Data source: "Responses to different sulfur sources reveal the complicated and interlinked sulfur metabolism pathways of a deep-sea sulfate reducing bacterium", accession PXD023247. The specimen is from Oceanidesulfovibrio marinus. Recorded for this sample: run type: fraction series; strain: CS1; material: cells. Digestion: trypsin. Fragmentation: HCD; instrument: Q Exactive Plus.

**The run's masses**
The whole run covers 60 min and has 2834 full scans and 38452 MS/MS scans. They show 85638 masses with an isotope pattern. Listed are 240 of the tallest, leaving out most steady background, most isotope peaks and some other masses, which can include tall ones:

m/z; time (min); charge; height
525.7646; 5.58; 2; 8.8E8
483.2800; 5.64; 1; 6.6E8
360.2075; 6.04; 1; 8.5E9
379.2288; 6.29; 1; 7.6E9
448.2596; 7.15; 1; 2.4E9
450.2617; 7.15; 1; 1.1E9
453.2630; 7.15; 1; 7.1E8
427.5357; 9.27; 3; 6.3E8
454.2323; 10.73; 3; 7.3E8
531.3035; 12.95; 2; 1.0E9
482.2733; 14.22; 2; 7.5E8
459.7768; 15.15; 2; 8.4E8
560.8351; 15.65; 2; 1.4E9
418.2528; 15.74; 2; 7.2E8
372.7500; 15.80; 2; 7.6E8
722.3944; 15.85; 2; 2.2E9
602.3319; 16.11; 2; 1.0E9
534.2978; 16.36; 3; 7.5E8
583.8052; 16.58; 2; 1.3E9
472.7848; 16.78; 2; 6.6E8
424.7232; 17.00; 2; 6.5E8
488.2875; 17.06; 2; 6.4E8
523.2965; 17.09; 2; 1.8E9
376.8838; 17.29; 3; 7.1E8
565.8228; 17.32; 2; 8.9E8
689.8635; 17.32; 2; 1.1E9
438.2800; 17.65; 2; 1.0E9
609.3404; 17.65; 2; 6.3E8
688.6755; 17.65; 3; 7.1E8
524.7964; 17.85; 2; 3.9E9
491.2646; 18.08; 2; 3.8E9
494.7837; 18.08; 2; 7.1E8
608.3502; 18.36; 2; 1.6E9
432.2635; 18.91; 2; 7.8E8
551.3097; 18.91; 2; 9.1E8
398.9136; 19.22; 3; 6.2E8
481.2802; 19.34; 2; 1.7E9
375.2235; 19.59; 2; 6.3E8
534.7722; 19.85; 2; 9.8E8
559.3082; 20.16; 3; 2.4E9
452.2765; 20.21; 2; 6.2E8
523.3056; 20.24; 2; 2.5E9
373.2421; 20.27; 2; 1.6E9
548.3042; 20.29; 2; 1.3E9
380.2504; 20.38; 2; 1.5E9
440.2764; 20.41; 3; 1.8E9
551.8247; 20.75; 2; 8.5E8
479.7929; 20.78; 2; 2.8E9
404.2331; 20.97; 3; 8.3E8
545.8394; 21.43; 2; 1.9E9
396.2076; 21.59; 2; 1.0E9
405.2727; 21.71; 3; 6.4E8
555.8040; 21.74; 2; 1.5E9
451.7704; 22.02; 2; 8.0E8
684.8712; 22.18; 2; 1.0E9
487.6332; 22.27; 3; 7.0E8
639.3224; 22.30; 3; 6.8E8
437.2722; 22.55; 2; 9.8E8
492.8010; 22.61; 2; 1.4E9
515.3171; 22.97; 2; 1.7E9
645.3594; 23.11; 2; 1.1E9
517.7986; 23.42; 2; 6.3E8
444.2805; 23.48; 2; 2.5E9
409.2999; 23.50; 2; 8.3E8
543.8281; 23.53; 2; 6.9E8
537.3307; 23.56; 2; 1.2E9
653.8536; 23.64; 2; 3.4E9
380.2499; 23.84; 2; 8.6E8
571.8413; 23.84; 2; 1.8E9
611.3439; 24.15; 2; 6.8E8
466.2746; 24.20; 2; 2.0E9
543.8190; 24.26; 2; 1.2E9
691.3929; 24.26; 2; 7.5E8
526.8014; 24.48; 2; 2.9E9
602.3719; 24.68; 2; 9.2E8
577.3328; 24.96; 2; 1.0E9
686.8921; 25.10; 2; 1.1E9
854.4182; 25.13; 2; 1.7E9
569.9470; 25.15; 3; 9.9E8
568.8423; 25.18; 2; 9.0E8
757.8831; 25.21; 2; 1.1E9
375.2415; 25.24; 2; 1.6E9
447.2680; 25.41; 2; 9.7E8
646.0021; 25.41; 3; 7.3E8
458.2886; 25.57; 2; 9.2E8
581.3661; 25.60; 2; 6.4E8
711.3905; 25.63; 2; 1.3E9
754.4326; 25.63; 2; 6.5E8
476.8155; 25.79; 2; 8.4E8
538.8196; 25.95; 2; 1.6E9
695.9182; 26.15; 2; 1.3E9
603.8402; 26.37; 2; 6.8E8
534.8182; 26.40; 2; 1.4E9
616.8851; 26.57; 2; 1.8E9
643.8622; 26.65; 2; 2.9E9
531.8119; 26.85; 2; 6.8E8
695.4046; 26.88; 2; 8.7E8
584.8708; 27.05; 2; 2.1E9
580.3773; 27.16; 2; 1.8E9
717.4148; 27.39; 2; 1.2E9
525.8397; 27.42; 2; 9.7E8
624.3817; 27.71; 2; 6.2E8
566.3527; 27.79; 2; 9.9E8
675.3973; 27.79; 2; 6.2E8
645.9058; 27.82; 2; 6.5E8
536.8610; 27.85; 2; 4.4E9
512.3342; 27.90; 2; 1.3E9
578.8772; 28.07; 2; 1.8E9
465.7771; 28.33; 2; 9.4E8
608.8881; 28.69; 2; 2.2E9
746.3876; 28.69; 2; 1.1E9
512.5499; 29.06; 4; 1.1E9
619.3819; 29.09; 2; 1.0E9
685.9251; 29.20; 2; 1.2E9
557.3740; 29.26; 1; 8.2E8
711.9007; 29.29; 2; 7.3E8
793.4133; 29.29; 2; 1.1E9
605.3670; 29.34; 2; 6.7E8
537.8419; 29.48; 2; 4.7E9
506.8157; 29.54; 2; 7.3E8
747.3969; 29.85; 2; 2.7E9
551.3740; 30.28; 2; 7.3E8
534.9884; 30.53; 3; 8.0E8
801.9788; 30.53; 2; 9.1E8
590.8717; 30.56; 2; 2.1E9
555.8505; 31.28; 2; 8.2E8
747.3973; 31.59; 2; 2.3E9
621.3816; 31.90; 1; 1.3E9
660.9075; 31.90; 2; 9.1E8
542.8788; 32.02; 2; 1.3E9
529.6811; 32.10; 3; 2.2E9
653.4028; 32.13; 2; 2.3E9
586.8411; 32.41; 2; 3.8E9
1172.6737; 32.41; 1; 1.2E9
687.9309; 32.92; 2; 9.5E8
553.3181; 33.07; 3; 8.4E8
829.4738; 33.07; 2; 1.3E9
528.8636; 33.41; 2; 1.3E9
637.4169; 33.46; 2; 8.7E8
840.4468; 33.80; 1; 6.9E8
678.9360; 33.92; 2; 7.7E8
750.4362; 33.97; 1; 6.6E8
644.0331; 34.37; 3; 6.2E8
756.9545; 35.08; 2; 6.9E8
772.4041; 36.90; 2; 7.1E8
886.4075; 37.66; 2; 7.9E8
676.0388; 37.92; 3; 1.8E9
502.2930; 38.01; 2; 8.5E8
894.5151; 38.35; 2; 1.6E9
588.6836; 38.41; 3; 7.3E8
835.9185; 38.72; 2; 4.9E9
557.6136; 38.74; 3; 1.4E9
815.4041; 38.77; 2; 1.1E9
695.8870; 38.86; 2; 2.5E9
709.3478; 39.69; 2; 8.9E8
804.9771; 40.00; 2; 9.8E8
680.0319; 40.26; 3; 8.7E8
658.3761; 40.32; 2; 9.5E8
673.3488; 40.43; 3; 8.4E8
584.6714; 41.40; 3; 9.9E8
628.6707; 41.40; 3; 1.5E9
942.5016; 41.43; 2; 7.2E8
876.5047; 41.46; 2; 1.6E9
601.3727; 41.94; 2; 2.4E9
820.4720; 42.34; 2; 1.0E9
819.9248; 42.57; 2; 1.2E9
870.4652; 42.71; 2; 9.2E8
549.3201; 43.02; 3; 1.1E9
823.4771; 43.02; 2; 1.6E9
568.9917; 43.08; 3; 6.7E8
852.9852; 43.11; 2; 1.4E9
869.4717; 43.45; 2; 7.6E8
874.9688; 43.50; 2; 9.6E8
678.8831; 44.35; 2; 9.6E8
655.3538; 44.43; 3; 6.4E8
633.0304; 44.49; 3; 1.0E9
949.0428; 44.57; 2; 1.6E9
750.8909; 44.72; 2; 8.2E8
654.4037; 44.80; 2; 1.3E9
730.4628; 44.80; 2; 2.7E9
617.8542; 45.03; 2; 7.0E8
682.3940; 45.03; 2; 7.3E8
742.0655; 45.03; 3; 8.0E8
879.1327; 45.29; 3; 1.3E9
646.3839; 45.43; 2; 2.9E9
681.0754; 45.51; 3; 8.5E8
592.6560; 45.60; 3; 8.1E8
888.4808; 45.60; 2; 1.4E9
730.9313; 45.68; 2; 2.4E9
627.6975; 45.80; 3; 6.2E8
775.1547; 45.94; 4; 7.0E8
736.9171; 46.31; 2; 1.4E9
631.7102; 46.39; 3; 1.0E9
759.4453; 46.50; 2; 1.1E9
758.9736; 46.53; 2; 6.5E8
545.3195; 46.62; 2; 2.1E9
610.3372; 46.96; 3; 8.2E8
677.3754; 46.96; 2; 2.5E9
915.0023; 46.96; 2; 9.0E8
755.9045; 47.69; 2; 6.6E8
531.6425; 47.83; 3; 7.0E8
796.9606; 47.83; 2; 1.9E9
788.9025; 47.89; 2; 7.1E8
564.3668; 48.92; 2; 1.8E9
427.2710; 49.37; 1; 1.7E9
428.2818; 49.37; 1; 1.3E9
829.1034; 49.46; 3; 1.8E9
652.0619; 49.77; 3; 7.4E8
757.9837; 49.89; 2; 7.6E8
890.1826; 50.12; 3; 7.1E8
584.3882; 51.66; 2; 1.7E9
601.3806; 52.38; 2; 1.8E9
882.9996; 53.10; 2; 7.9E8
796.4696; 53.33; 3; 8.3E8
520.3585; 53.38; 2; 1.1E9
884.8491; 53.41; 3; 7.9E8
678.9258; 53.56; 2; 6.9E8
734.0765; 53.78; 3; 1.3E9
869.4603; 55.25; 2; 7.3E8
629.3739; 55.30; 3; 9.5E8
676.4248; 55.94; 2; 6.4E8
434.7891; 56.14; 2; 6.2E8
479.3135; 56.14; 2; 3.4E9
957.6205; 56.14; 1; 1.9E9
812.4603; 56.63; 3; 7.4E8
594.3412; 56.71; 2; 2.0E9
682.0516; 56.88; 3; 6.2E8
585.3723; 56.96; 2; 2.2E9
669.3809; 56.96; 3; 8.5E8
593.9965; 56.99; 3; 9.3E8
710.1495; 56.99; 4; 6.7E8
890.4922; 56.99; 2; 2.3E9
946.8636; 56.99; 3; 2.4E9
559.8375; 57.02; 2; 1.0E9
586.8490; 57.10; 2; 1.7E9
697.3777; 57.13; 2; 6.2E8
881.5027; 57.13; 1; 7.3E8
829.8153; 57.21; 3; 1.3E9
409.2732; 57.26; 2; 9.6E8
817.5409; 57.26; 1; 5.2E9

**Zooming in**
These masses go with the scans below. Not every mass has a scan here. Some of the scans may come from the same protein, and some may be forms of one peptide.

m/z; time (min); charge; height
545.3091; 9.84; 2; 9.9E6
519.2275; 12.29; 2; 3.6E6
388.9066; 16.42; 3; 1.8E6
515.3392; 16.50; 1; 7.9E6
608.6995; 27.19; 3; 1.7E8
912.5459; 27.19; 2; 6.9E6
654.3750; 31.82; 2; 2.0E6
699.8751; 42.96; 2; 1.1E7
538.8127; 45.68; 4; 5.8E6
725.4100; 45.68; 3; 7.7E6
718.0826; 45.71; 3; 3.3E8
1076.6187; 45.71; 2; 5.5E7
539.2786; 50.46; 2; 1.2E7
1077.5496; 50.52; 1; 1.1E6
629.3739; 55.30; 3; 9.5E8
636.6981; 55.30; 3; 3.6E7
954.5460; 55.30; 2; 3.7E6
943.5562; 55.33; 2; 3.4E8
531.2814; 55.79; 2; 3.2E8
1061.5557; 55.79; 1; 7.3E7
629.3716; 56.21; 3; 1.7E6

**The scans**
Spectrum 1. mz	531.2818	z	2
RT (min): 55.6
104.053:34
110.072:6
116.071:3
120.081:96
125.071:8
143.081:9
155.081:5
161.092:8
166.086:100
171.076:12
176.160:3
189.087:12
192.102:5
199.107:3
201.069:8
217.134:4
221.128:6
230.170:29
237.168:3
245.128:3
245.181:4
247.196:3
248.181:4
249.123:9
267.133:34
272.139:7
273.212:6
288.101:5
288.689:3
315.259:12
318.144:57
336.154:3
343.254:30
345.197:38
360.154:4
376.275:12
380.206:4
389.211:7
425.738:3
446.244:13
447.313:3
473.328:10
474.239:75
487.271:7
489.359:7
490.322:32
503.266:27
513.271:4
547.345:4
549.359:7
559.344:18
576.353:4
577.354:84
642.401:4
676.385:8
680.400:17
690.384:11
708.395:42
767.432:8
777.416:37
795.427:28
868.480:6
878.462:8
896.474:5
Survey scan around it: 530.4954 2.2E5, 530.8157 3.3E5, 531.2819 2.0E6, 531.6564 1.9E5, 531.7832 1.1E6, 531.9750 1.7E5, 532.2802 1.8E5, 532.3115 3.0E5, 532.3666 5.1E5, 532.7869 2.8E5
Annotation: {"104.053": "immonium M", "120.081": "immonium F", "161.092": "internal-ST-CO", "166.086": "y1", "171.076": "internal-ST-H2O", "189.087": "internal-ST", "230.170": "intact tag", "249.123": "y2-H2O", "267.133": "y2", "315.259": "a1", "336.154": "y3-H2O", "343.254": "b1", "490.322": "b2", "549.359": "a3", "559.344": "b3-H2O", "577.354": "b3", "680.400": "a4", "690.384": "b4-H2O", "708.395": "b4", "767.432": "a5", "777.416": "b5-H2O", "795.427": "b5", "868.480": "a6", "878.462": "b6-H2O", "896.474": "b6"}
Top hit: [TMT6plex]-IFSMSTF (confidence 0.99)
Source protein: Uncharacterized protein (DQK91_02315, A0A6P1ZLU3)

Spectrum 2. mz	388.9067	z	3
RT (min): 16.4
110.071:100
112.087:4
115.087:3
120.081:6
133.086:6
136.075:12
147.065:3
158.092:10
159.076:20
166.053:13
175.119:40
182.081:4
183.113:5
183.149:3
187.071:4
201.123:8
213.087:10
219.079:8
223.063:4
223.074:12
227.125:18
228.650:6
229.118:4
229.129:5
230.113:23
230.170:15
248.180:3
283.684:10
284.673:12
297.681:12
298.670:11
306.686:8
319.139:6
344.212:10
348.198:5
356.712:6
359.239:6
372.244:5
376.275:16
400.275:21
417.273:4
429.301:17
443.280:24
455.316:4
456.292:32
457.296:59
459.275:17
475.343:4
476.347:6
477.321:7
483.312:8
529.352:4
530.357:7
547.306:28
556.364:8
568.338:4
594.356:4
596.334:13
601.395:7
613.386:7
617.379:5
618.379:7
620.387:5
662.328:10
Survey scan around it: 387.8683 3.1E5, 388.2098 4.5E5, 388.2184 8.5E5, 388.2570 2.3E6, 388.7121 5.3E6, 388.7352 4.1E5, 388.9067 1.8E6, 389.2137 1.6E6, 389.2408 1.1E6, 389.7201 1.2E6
Annotation: {"110.071": "immonium H", "112.087": "immonium R-NH3", "158.092": "y1-NH3", "175.119": "y1", "228.650": "y4^2", "229.129": "y2-NH3", "230.170": "intact tag", "298.670": "b3^2", "359.239": "y3", "456.292": "y4", "459.275": "b2", "568.338": "a3", "596.334": "b3"}
Top hit: [TMT6plex]-TQHIPLAR (confidence 0.55); or none of these (confidence 0.45)
Source protein: Helix-turn-helix transcriptional regulator (E8L03_07210, A0ABX6NF05), if the peptide is right

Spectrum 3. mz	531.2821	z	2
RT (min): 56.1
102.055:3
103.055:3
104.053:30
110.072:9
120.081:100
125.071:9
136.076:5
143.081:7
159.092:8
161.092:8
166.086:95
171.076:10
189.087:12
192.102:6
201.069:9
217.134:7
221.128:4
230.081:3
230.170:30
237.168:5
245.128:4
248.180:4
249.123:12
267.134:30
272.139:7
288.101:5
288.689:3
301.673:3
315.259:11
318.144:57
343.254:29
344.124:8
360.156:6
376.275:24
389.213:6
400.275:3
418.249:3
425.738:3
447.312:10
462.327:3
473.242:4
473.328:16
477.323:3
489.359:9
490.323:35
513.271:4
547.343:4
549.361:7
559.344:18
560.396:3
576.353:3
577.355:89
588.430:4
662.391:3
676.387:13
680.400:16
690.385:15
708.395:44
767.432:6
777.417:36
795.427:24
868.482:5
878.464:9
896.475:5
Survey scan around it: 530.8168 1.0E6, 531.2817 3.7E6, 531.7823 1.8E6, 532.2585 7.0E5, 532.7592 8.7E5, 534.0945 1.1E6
The same precursor as scan 1. Recurring here: scan 1's b1, b2, b3, b4, b5, b6, y1 and y2.
Annotation: {"104.053": "immonium M", "120.081": "immonium F", "161.092": "internal-ST-CO", "166.086": "y1", "171.076": "internal-ST-H2O", "189.087": "internal-ST", "230.170": "intact tag", "249.123": "y2-H2O", "267.134": "y2", "315.259": "a1", "343.254": "b1", "462.327": "a2", "490.323": "b2", "549.361": "a3", "559.344": "b3-H2O", "577.355": "b3", "680.400": "a4", "690.385": "b4-H2O", "708.395": "b4", "767.432": "a5", "777.417": "b5-H2O", "795.427": "b5", "868.482": "a6", "878.464": "b6-H2O", "896.475": "b6"}
Top hit: [TMT6plex]-IFSMSTF (confidence 0.99)
Source protein: Uncharacterized protein (DQK91_02315, A0A6P1ZLU3)

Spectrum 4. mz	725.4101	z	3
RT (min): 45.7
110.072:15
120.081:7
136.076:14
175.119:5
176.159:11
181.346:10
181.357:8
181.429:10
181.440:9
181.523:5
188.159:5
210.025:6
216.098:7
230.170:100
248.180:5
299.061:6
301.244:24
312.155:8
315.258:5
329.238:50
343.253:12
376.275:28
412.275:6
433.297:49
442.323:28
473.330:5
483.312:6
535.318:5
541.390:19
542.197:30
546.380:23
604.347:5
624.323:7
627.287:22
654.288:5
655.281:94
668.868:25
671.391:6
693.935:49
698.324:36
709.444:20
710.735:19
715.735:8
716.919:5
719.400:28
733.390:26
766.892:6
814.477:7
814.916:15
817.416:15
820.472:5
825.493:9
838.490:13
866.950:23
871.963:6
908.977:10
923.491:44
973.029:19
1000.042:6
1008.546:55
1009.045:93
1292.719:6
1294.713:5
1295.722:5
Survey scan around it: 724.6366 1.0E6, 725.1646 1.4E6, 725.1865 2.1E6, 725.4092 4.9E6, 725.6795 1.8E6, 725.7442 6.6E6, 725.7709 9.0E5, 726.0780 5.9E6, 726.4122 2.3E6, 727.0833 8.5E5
Annotation: {"136.076": "immonium Y", "230.170": "intact tag", "301.244": "a1", "329.238": "b1", "376.275": "y1", "433.297": "y2", "442.323": "b2", "541.390": "b3", "546.380": "y3", "709.444": "y4", "719.400": "prec-H2O^3", "766.892": "y11^2", "817.416": "y12^2", "820.472": "y5-H2O", "838.490": "y5", "866.950": "y13^2", "923.491": "y14^2"}
Top hit: [TMT6plex]-VIVTSQQTVEEYIGK[TMT6plex] with a sodium ion in place of a proton (+21.982 Da); the site is not settled (confidence 0.90)
Source protein: Uncharacterized protein (DQK91_02315, A0A6P1ZLU3)

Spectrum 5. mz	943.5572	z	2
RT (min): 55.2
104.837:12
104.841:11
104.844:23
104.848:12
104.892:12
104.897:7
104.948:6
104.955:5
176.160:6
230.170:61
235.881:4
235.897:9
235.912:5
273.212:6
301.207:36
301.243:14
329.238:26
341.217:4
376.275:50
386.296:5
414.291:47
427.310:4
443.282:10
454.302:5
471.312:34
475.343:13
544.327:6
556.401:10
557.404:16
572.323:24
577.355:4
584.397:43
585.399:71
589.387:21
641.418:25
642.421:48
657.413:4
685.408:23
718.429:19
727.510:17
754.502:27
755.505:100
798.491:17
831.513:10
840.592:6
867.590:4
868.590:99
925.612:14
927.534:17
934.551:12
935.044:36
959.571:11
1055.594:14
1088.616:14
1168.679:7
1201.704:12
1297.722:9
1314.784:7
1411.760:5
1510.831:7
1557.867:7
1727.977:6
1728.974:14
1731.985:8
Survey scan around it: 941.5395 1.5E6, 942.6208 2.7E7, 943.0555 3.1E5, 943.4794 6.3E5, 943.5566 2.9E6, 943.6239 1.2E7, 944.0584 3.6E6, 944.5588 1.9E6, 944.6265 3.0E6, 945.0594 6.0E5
Annotation: {"230.170": "intact tag", "301.243": "a1", "329.238": "b1", "376.275": "y1", "443.282": "b2", "475.343": "y2", "544.327": "a3", "572.323": "b3", "589.387": "y3", "657.413": "a4", "685.408": "b4", "718.429": "y4", "798.491": "b5", "831.513": "y5", "927.534": "b6", "934.551": "prec-H2O^2", "935.044": "prec-NH3^2", "959.571": "y6", "1055.594": "b7", "1088.616": "y7", "1168.679": "b8", "1201.704": "y8", "1297.722": "b9", "1314.784": "y9", "1411.760": "b10", "1510.831": "b11", "1557.867": "y11"}
Top hit: [TMT6plex]-VNELLEQIENVK[TMT6plex] (confidence 0.99)
Source protein: Uncharacterized protein (DQK91_02315, A0A6P1ZLU3)

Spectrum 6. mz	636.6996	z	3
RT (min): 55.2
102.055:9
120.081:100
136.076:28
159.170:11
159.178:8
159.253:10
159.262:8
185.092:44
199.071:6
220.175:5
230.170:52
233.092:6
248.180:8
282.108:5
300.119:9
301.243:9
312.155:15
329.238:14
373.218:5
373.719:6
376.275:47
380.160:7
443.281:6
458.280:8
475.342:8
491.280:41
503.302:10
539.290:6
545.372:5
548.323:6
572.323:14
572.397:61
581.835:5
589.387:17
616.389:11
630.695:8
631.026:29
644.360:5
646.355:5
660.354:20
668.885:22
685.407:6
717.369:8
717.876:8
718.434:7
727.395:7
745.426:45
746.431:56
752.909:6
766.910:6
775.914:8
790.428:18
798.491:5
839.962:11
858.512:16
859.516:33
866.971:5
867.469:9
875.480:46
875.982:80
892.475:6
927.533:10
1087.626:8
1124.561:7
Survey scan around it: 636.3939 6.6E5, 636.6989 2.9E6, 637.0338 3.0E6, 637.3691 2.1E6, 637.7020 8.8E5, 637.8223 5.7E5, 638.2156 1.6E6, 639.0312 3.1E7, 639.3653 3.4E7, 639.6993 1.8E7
Annotation: none made
Top hit: no reliable match

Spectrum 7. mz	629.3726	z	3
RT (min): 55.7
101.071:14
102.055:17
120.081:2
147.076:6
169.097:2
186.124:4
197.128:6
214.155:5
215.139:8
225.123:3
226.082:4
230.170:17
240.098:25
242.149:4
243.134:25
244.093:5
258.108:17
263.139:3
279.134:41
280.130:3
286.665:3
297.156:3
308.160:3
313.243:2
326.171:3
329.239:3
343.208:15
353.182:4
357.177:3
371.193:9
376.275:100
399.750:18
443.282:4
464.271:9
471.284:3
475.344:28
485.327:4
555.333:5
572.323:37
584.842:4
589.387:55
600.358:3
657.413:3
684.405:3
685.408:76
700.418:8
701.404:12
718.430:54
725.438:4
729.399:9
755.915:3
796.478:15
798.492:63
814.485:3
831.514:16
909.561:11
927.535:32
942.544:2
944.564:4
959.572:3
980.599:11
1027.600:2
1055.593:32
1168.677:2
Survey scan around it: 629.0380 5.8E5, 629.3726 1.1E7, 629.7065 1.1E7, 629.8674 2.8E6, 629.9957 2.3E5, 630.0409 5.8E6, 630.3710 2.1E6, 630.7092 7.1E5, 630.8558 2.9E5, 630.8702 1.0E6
The same neutral mass as scan 5, in a different charge state and at about the same time. The peaks in common include scan 5's b7, b8, y1, y2, y3, y4, y5 and y6.
Annotation: {"101.071": "immonium Q", "102.055": "immonium E", "214.155": "internal-QI-CO", "215.139": "internal-EL-CO", "225.123": "internal-EL-H2O", "226.082": "internal-NE-H2O", "230.170": "intact tag", "240.098": "internal-EQ-H2O", "242.149": "internal-QI", "243.134": "internal-EL", "244.093": "internal-NE", "258.108": "internal-EQ", "329.239": "b1", "353.182": "internal-LEQ-H2O", "357.177": "internal-NEL", "371.193": "internal-LEQ", "376.275": "y1", "443.282": "b2", "471.284": "y6-H2O^2", "475.344": "y2", "572.323": "b3", "589.387": "y3", "657.413": "a4", "685.408": "b4", "700.418": "y4-H2O", "701.404": "y4-NH3", "718.430": "y4", "798.492": "b5", "814.485": "y5-NH3", "831.514": "y5", "927.535": "b6", "942.544": "y6-NH3", "959.572": "y6", "1027.600": "a7", "1055.593": "b7", "1168.677": "b8"}
Top hit: [TMT6plex]-VNELLEQIENVK[TMT6plex] (confidence 0.99)
Source protein: Uncharacterized protein (DQK91_02315, A0A6P1ZLU3)

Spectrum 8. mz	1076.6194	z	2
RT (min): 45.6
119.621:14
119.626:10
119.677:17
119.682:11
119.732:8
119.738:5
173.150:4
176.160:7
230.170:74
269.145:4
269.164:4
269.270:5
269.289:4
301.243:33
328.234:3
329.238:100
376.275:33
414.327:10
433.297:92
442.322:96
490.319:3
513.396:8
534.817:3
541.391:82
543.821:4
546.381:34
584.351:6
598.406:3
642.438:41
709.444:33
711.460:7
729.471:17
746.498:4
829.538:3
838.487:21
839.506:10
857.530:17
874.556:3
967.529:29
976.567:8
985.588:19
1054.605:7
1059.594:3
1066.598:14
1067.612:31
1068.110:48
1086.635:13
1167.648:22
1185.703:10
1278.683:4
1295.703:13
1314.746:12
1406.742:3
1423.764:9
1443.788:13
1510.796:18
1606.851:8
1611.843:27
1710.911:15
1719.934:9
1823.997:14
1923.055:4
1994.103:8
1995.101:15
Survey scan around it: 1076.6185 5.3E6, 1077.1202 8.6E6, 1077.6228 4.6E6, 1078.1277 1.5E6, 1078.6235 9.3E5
Against scan 4, this peptide measures about 21.98 Da lighter. The peaks in common include that scan's b1, b2, b3, y1, y2, y3, y4 and y5.
Annotation: {"230.170": "intact tag", "301.243": "a1", "329.238": "b1", "376.275": "y1", "414.327": "a2", "433.297": "y2", "442.322": "b2", "513.396": "a3", "541.391": "b3", "546.381": "y3", "642.438": "b4", "709.444": "y4", "711.460": "b5-H2O", "729.471": "b5", "829.538": "a6", "838.487": "y5", "857.530": "b6", "967.529": "y6", "985.588": "b7", "1066.598": "y7", "1067.612": "prec-H2O^2", "1068.110": "prec-NH3^2", "1086.635": "b8", "1167.648": "y8", "1185.703": "b9", "1278.683": "y9-NH3", "1295.703": "y9", "1314.746": "b10", "1406.742": "y10-NH3", "1423.764": "y10", "1443.788": "b11", "1510.796": "y11", "1606.851": "b12", "1611.843": "y12", "1710.911": "y13", "1719.934": "b13", "1823.997": "y14"}
Top hit: [TMT6plex]-VIVTSQQTVEEYIGK[TMT6plex] (confidence 0.99)
Source protein: Uncharacterized protein (DQK91_02315, A0A6P1ZLU3)

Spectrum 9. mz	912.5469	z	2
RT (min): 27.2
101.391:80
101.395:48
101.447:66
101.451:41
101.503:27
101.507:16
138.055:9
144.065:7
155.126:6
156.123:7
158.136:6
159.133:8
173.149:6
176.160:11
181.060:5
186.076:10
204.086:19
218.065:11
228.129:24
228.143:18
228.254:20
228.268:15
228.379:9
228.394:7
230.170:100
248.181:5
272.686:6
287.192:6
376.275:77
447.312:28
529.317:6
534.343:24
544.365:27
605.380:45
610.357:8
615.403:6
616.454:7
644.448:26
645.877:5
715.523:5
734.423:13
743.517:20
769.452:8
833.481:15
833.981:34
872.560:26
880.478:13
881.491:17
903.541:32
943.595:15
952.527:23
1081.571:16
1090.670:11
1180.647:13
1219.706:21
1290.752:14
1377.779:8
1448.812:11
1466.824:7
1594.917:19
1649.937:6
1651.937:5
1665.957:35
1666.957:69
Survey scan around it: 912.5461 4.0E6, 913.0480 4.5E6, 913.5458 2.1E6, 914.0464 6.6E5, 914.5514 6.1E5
Annotation: {"230.170": "intact tag", "287.192": "b1", "376.275": "y1", "447.312": "y2", "534.343": "y3", "605.380": "y4", "610.357": "b7^2", "616.454": "a2", "644.448": "b2", "645.877": "b8^2", "715.523": "a3", "734.423": "y5", "743.517": "b3", "769.452": "y10^2", "872.560": "b4", "881.491": "y6", "903.541": "prec-H2O^2", "943.595": "b5", "952.527": "y7", "1081.571": "y8", "1090.670": "b6", "1180.647": "y9", "1219.706": "b7", "1290.752": "b8", "1377.779": "b9", "1448.812": "b10"}
Top hit: [TMT6plex]-GK[TMT6plex]VEAFEASAK[TMT6plex] (confidence 0.99)
Source protein: Uncharacterized protein (DQK91_02315, A0A6P1ZLU3)

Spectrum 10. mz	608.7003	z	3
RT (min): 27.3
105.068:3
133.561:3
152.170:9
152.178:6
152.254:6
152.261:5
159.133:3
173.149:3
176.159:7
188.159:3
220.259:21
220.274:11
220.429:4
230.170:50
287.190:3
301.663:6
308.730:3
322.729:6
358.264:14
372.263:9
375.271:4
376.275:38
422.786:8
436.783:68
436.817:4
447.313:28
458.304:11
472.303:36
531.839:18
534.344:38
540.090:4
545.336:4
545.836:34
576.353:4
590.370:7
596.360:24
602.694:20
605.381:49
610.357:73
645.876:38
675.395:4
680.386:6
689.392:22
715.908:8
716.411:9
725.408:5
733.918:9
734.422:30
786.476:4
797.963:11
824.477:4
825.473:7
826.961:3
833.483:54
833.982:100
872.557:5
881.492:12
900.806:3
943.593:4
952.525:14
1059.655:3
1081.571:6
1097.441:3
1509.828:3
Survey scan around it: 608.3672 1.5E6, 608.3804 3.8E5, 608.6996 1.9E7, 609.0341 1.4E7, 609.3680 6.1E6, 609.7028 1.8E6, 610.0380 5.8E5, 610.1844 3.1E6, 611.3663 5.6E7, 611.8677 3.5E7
Same neutral mass as scan 9, at another charge and at about the same time. Shared peaks include scan 9's y1, y2, y3, y4, y5, y6, y7 and y8.
Annotation: {"230.170": "intact tag", "287.190": "b1", "322.729": "b2^2", "358.264": "y1-H2O", "372.263": "b3^2", "376.275": "y1", "436.783": "b4^2", "447.313": "y2", "472.303": "b5^2", "534.344": "y3", "545.836": "b6^2", "602.694": "prec-H2O^3", "605.381": "y4", "610.357": "b7^2", "645.876": "b8^2", "680.386": "b9-H2O^2", "689.392": "b9^2", "715.908": "b10-H2O^2", "716.411": "y5-H2O", "734.422": "y5", "872.557": "b4", "881.492": "y6", "943.593": "b5", "952.525": "y7", "1081.571": "y8"}
Top hit: [TMT6plex]-GK[TMT6plex]VEAFEASAK[TMT6plex] (confidence 0.99)
Source protein: Uncharacterized protein (DQK91_02315, A0A6P1ZLU3)

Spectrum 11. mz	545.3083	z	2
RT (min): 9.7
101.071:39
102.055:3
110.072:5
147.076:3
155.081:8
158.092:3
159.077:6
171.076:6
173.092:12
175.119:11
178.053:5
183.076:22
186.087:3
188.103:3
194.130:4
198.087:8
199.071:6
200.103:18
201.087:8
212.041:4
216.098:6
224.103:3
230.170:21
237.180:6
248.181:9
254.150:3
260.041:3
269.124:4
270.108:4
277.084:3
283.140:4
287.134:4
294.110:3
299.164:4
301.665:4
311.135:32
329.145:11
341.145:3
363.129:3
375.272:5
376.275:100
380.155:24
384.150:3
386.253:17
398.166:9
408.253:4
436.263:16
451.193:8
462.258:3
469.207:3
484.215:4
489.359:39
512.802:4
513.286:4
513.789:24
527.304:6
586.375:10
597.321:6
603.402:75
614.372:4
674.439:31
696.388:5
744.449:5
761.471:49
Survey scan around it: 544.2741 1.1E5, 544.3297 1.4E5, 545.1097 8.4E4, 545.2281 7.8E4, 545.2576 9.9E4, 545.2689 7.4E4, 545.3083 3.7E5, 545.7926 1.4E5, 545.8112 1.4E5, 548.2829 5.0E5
Annotation: {"101.071": "immonium Q", "102.055": "a1", "158.092": "internal-AN-CO", "159.077": "internal-SA", "173.092": "a2", "183.076": "b2-H2O", "186.087": "internal-AN", "188.103": "internal-QS-CO", "198.087": "internal-QS-H2O", "200.103": "internal-AQ", "201.087": "b2", "216.098": "internal-QS", "230.170": "intact tag", "269.124": "internal-AQS-H2O", "287.134": "internal-AQS", "311.135": "b3-H2O", "329.145": "b3", "376.275": "y1", "398.166": "b4-H2O", "436.263": "y6-H2O^2", "469.207": "b5-H2O", "489.359": "y2", "586.375": "y3-NH3", "603.402": "y3", "674.439": "y4", "744.449": "y5-NH3", "761.471": "y5"}
Top hit: EAQSANIK[TMT6plex] (confidence 0.99)
Source protein: Uncharacterized protein (DQK91_02315, A0A6P1ZLU3)

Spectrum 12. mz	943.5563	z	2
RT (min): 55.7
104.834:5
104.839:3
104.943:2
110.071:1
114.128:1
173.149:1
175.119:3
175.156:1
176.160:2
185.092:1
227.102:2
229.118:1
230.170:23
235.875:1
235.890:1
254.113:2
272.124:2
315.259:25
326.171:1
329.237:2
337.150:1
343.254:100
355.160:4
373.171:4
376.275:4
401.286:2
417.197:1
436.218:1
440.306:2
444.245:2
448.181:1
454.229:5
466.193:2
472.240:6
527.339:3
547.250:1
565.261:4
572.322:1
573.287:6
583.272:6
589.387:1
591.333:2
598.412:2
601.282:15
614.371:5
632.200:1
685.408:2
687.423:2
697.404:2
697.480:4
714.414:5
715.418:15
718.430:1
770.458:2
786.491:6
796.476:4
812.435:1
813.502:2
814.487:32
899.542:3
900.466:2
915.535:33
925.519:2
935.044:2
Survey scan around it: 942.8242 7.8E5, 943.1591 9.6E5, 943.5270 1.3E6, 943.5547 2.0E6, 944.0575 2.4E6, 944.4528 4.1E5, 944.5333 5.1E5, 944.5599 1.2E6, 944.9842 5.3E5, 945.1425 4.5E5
Same precursor as scan 5. Recurring here: that scan's b1, b3, b4, y1, y3 and y4.
Annotation: {"230.170": "intact tag", "329.237": "b1", "376.275": "y1", "572.322": "b3", "589.387": "y3", "685.408": "b4", "718.430": "y4", "813.502": "y5-H2O", "814.487": "y5-NH3", "935.044": "prec-NH3^2"}
Top hit: [TMT6plex]-VNELLEQIENVK[TMT6plex] (confidence 0.90)
Source protein: Uncharacterized protein (DQK91_02315, A0A6P1ZLU3)

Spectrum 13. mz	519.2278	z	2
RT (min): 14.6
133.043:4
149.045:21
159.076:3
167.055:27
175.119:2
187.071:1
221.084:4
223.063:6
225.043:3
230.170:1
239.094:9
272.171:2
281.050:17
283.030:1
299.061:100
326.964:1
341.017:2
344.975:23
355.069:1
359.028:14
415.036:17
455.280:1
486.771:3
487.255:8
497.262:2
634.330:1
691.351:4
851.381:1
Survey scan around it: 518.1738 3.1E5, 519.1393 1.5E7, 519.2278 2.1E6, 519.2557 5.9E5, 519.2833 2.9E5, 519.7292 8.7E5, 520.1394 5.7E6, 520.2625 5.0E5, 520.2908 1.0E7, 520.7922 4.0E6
Annotation: none made
Top hit: unknown

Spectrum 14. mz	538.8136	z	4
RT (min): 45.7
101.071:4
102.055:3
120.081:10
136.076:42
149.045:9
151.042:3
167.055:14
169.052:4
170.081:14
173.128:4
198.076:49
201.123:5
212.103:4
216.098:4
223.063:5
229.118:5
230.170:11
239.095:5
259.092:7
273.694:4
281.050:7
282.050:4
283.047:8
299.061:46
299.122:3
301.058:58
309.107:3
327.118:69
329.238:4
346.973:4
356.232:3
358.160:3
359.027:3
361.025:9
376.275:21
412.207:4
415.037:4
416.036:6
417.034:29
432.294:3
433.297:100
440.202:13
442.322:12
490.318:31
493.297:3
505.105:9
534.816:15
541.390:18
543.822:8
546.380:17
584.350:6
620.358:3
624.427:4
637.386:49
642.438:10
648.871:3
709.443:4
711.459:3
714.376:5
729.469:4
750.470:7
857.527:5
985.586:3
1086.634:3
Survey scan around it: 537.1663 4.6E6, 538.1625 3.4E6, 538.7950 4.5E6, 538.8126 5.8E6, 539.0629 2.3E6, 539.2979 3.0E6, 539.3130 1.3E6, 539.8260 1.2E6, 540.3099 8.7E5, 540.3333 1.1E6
Same neutral mass as scan 8, in a different charge state and at about the same time. Shared peaks include scan 8's b5, b6, b7, b8, y1, y2, y3 and y4.
Annotation: {"101.071": "immonium Q", "102.055": "immonium E", "136.076": "immonium Y", "230.170": "intact tag", "273.694": "y3^2", "329.238": "b1", "358.160": "internal-VEE", "376.275": "y1", "433.297": "y2", "442.322": "b2", "541.390": "b3", "546.380": "y3", "624.427": "b4-H2O", "642.438": "b4", "709.443": "y4", "711.459": "b5-H2O", "729.469": "b5", "857.527": "b6", "985.586": "b7", "1086.634": "b8"}
Top hit: [TMT6plex]-VIVTSQQTVEEYIGK[TMT6plex] (confidence 0.99)
Source protein: Uncharacterized protein (DQK91_02315, A0A6P1ZLU3)

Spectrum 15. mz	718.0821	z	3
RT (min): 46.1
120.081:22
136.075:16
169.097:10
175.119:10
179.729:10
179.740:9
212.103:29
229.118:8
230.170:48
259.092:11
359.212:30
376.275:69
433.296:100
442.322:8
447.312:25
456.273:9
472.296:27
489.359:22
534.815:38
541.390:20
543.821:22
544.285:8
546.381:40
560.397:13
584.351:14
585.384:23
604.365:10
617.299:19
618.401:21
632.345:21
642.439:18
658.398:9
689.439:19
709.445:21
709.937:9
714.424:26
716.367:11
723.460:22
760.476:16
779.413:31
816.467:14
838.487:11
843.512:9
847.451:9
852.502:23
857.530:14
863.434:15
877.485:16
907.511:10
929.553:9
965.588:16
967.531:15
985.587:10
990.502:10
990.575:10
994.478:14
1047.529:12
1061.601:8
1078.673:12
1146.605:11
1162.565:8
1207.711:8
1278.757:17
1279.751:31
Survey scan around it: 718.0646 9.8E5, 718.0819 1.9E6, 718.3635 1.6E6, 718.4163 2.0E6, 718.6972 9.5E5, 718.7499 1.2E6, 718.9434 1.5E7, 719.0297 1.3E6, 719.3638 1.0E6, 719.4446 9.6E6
The same neutral mass as scan 8, at another charge. The peaks in common include that scan's b6, b7, y1, y2, y3, y4, y5 and y6.
Annotation: {"136.075": "immonium Y", "230.170": "intact tag", "376.275": "y1", "433.296": "y2", "442.322": "b2", "541.390": "b3", "546.381": "y3", "642.439": "b4", "709.445": "y4", "838.487": "y5", "847.451": "y13-NH3^2", "857.530": "b6", "967.531": "y6", "985.587": "b7"}
Top hit: [TMT6plex]-VIVTSQQTVEEYIGK[TMT6plex] (confidence 0.99)
Source protein: Uncharacterized protein (DQK91_02315, A0A6P1ZLU3)
Further peaks fit a co-eluting peptide: [TMT6plex]-ETTAFPNPAMFVGEQQR, 3+, precursor 718.03. Ions: y1 175.119, y5 617.299, b4 632.345, y6 716.367, b5 779.413, y7 863.434, b7 990.502, y8 994.478, y10 1162.565

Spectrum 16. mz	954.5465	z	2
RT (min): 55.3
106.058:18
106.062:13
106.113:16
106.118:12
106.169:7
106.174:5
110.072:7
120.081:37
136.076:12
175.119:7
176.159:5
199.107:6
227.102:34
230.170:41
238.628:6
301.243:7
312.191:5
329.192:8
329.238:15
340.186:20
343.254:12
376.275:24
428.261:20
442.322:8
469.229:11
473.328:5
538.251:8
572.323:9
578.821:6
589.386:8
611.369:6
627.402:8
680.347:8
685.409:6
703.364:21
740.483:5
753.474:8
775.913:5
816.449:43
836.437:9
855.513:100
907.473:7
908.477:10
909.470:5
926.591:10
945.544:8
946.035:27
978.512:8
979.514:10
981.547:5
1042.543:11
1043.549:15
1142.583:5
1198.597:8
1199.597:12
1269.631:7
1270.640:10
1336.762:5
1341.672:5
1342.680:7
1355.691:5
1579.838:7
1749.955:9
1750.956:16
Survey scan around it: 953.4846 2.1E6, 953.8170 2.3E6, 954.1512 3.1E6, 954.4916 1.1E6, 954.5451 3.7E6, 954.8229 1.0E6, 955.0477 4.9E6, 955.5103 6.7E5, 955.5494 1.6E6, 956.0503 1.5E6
Annotation: {"230.170": "intact tag", "301.243": "a1", "329.238": "b1", "376.275": "y1", "572.323": "b3", "589.386": "y3", "685.409": "b4", "945.544": "prec-H2O^2", "946.035": "prec-NH3^2", "1336.762": "y9", "1579.838": "y11"}
Top hit: [TMT6plex]-VNELLEQIENVK[TMT6plex] plus a sodium ion in place of a proton (+21.982 Da), site not determined (confidence 0.40); or none of these (confidence 0.60)
Source protein: Uncharacterized protein (DQK91_02315, A0A6P1ZLU3), if the peptide is right

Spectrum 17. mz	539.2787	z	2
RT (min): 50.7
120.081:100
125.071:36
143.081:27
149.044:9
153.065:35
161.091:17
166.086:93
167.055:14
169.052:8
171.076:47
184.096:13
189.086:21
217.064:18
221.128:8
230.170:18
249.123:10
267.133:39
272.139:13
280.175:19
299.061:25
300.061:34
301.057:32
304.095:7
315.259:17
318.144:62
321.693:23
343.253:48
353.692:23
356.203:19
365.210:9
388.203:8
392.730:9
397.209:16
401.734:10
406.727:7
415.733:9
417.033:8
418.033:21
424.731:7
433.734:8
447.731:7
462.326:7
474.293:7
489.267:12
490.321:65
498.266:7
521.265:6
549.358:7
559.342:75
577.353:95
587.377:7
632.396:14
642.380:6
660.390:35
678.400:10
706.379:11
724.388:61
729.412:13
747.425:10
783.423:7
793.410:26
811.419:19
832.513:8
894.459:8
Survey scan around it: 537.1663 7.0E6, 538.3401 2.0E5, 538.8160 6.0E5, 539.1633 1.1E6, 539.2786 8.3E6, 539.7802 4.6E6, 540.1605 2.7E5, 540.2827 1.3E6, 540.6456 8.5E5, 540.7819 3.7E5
Against scan 3, the neutral mass is about 15.99 Da heavier. Shared peaks include scan 3's b1, b2, b3, y1 and y2. Moved by the same mass: that scan's b4 to 724.388, b5 to 811.419.
Annotation: {"120.081": "immonium F", "161.091": "internal-ST-CO", "166.086": "y1", "171.076": "internal-ST-H2O", "189.086": "internal-ST", "230.170": "intact tag", "249.123": "y2-H2O", "267.133": "y2", "315.259": "a1", "343.253": "b1", "462.326": "a2", "490.321": "b2", "549.358": "a3", "559.342": "b3-H2O", "577.353": "b3", "660.390": "b4-CH4SO", "706.379": "b4-H2O", "724.388": "b4", "747.425": "b5-CH4SO", "783.423": "a5", "793.410": "b5-H2O", "811.419": "b5", "894.459": "b6-H2O"}
Top hit: [TMT6plex]-IFSM[Oxidation]STF (confidence 0.99)
Source protein: Uncharacterized protein (DQK91_02315, A0A6P1ZLU3)

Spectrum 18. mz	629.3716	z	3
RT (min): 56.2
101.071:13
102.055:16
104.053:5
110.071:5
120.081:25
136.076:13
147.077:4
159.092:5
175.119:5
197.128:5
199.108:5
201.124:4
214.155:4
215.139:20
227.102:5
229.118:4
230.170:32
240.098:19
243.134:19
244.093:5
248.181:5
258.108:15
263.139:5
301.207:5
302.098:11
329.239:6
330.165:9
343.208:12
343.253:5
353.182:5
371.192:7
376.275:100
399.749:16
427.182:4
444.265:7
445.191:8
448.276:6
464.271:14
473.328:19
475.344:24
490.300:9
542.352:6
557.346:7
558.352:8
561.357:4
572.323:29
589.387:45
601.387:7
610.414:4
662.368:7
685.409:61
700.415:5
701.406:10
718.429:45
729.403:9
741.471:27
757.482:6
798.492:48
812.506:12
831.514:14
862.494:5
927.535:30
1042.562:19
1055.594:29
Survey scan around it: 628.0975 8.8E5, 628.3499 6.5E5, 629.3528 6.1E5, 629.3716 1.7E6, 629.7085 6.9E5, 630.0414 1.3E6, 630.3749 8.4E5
The same precursor as scan 7. The peaks in common include that scan's b5, b6, b7, y1, y2, y3, y4 and y5.
Annotation: {"101.071": "immonium Q", "102.055": "immonium E", "215.139": "internal-EL-CO", "230.170": "intact tag", "240.098": "internal-EQ-H2O", "243.134": "internal-EL", "244.093": "internal-NE", "258.108": "internal-EQ", "329.239": "b1", "353.182": "internal-LEQ-H2O", "371.192": "internal-LEQ", "376.275": "y1", "475.344": "y2", "572.323": "b3", "589.387": "y3", "685.409": "b4", "700.415": "y4-H2O", "701.406": "y4-NH3", "718.429": "y4", "798.492": "b5", "831.514": "y5", "927.535": "b6", "1055.594": "b7"}
Top hit: [TMT6plex]-VNELLEQIENVK[TMT6plex] (confidence 0.99)
Source protein: Uncharacterized protein (DQK91_02315, A0A6P1ZLU3)

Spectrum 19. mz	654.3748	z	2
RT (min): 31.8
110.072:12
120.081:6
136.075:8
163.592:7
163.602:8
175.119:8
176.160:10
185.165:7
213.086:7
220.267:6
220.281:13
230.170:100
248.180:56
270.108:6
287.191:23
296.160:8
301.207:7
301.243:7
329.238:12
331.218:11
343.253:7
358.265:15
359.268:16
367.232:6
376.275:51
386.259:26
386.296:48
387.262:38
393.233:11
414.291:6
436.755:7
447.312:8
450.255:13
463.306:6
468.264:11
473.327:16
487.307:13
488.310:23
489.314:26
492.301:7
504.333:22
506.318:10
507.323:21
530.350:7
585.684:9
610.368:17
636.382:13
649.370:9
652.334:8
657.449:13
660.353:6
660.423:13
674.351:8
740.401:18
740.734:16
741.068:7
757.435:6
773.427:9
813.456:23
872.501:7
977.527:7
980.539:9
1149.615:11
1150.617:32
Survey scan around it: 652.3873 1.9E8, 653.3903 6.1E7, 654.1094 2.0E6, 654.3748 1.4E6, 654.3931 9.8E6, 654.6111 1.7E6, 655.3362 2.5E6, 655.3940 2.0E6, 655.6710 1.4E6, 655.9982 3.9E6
Annotation: {"120.081": "immonium F", "136.075": "immonium Y", "230.170": "intact tag", "331.218": "b1", "358.265": "y1-H2O", "376.275": "y1", "447.312": "y2", "757.435": "y4", "977.527": "y6"}
Top hit: [TMT6plex]-TYGFYAK[TMT6plex] (confidence 0.90)
Source protein: Helix-turn-helix transcriptional regulator (E8L03_07210, A0ABX6NF05)

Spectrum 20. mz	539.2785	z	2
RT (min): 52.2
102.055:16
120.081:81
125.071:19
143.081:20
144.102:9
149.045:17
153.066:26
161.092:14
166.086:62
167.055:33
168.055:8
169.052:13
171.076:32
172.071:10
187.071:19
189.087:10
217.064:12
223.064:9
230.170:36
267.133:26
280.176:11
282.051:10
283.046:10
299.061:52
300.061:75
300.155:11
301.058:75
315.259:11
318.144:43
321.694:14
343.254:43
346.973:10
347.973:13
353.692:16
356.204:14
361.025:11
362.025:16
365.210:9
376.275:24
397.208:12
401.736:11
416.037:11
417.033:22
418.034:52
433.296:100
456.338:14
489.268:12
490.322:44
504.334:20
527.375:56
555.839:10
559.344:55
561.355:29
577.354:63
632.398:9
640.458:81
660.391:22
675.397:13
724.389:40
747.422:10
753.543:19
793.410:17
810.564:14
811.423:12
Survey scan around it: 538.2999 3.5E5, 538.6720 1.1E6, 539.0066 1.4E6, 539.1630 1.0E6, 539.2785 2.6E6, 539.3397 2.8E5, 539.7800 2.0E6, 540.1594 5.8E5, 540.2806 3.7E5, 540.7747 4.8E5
Same precursor as scan 17, but 2 min later. Shared peaks include that scan's b1, b2, b3, b4, b5, y1 and y2.
Annotation: {"120.081": "immonium F", "166.086": "y1", "230.170": "intact tag", "267.133": "y2", "315.259": "a1", "343.254": "b1", "490.322": "b2", "559.344": "b3-H2O", "577.354": "b3", "660.391": "b4-CH4SO", "724.389": "b4", "747.422": "b5-CH4SO", "793.410": "b5-H2O", "811.423": "b5"}
Top hit: [TMT6plex]-IFSM[Oxidation]STF (confidence 0.99)
Source protein: Uncharacterized protein (DQK91_02315, A0A6P1ZLU3)

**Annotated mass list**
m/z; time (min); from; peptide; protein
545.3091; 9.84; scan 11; EAQSANIK[TMT6plex]; Uncharacterized protein (A0A6P1ZLU3)
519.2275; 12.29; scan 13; unknown; -
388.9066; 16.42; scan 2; [TMT6plex]-TQHIPLAR (uncertain); Helix-turn-helix transcriptional regulator (A0ABX6NF05), if the peptide is right
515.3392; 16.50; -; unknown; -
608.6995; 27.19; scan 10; [TMT6plex]-GK[TMT6plex]VEAFEASAK[TMT6plex]; Uncharacterized protein (A0A6P1ZLU3)
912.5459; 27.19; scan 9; [TMT6plex]-GK[TMT6plex]VEAFEASAK[TMT6plex]; Uncharacterized protein (A0A6P1ZLU3)
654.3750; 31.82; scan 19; [TMT6plex]-TYGFYAK[TMT6plex]; Helix-turn-helix transcriptional regulator (A0ABX6NF05)
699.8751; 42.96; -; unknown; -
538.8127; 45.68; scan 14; [TMT6plex]-VIVTSQQTVEEYIGK[TMT6plex]; Uncharacterized protein (A0A6P1ZLU3)
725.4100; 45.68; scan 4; [TMT6plex]-VIVTSQQTVEEYIGK[TMT6plex], carrying a sodium ion in place of a proton (+21.982 Da) at an undetermined site; Uncharacterized protein (A0A6P1ZLU3)
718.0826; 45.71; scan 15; [TMT6plex]-VIVTSQQTVEEYIGK[TMT6plex]; Uncharacterized protein (A0A6P1ZLU3)
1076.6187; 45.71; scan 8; [TMT6plex]-VIVTSQQTVEEYIGK[TMT6plex]; Uncharacterized protein (A0A6P1ZLU3)
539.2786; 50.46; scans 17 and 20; [TMT6plex]-IFSM[Oxidation]STF; Uncharacterized protein (A0A6P1ZLU3)
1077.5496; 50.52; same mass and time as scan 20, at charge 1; [TMT6plex]-IFSM[Oxidation]STF; Uncharacterized protein (A0A6P1ZLU3)
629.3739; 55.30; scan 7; [TMT6plex]-VNELLEQIENVK[TMT6plex]; Uncharacterized protein (A0A6P1ZLU3)
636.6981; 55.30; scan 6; unknown; -
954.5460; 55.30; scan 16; [TMT6plex]-VNELLEQIENVK[TMT6plex] and a sodium ion in place of a proton (+21.982 Da), position not fixed by the fragments (only a guess); Uncharacterized protein (A0A6P1ZLU3), if the peptide is right
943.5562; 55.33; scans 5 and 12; [TMT6plex]-VNELLEQIENVK[TMT6plex]; Uncharacterized protein (A0A6P1ZLU3)
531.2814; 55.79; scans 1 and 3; [TMT6plex]-IFSMSTF; Uncharacterized protein (A0A6P1ZLU3)
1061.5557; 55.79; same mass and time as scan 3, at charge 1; [TMT6plex]-IFSMSTF; Uncharacterized protein (A0A6P1ZLU3)
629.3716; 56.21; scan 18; [TMT6plex]-VNELLEQIENVK[TMT6plex]; Uncharacterized protein (A0A6P1ZLU3)

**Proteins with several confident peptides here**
- Scans 1, 3, 4, 5, 7, 8, 9, 10, 11, 12, 14, 15, 17, 18 and 20: 5 peptides of Uncharacterized protein (DQK91_02315, A0A6P1ZLU3). These scans cover residues 7-13, 23-30, 139-149 and 155-181 of its 227 residues. Scan 16 may belong here too.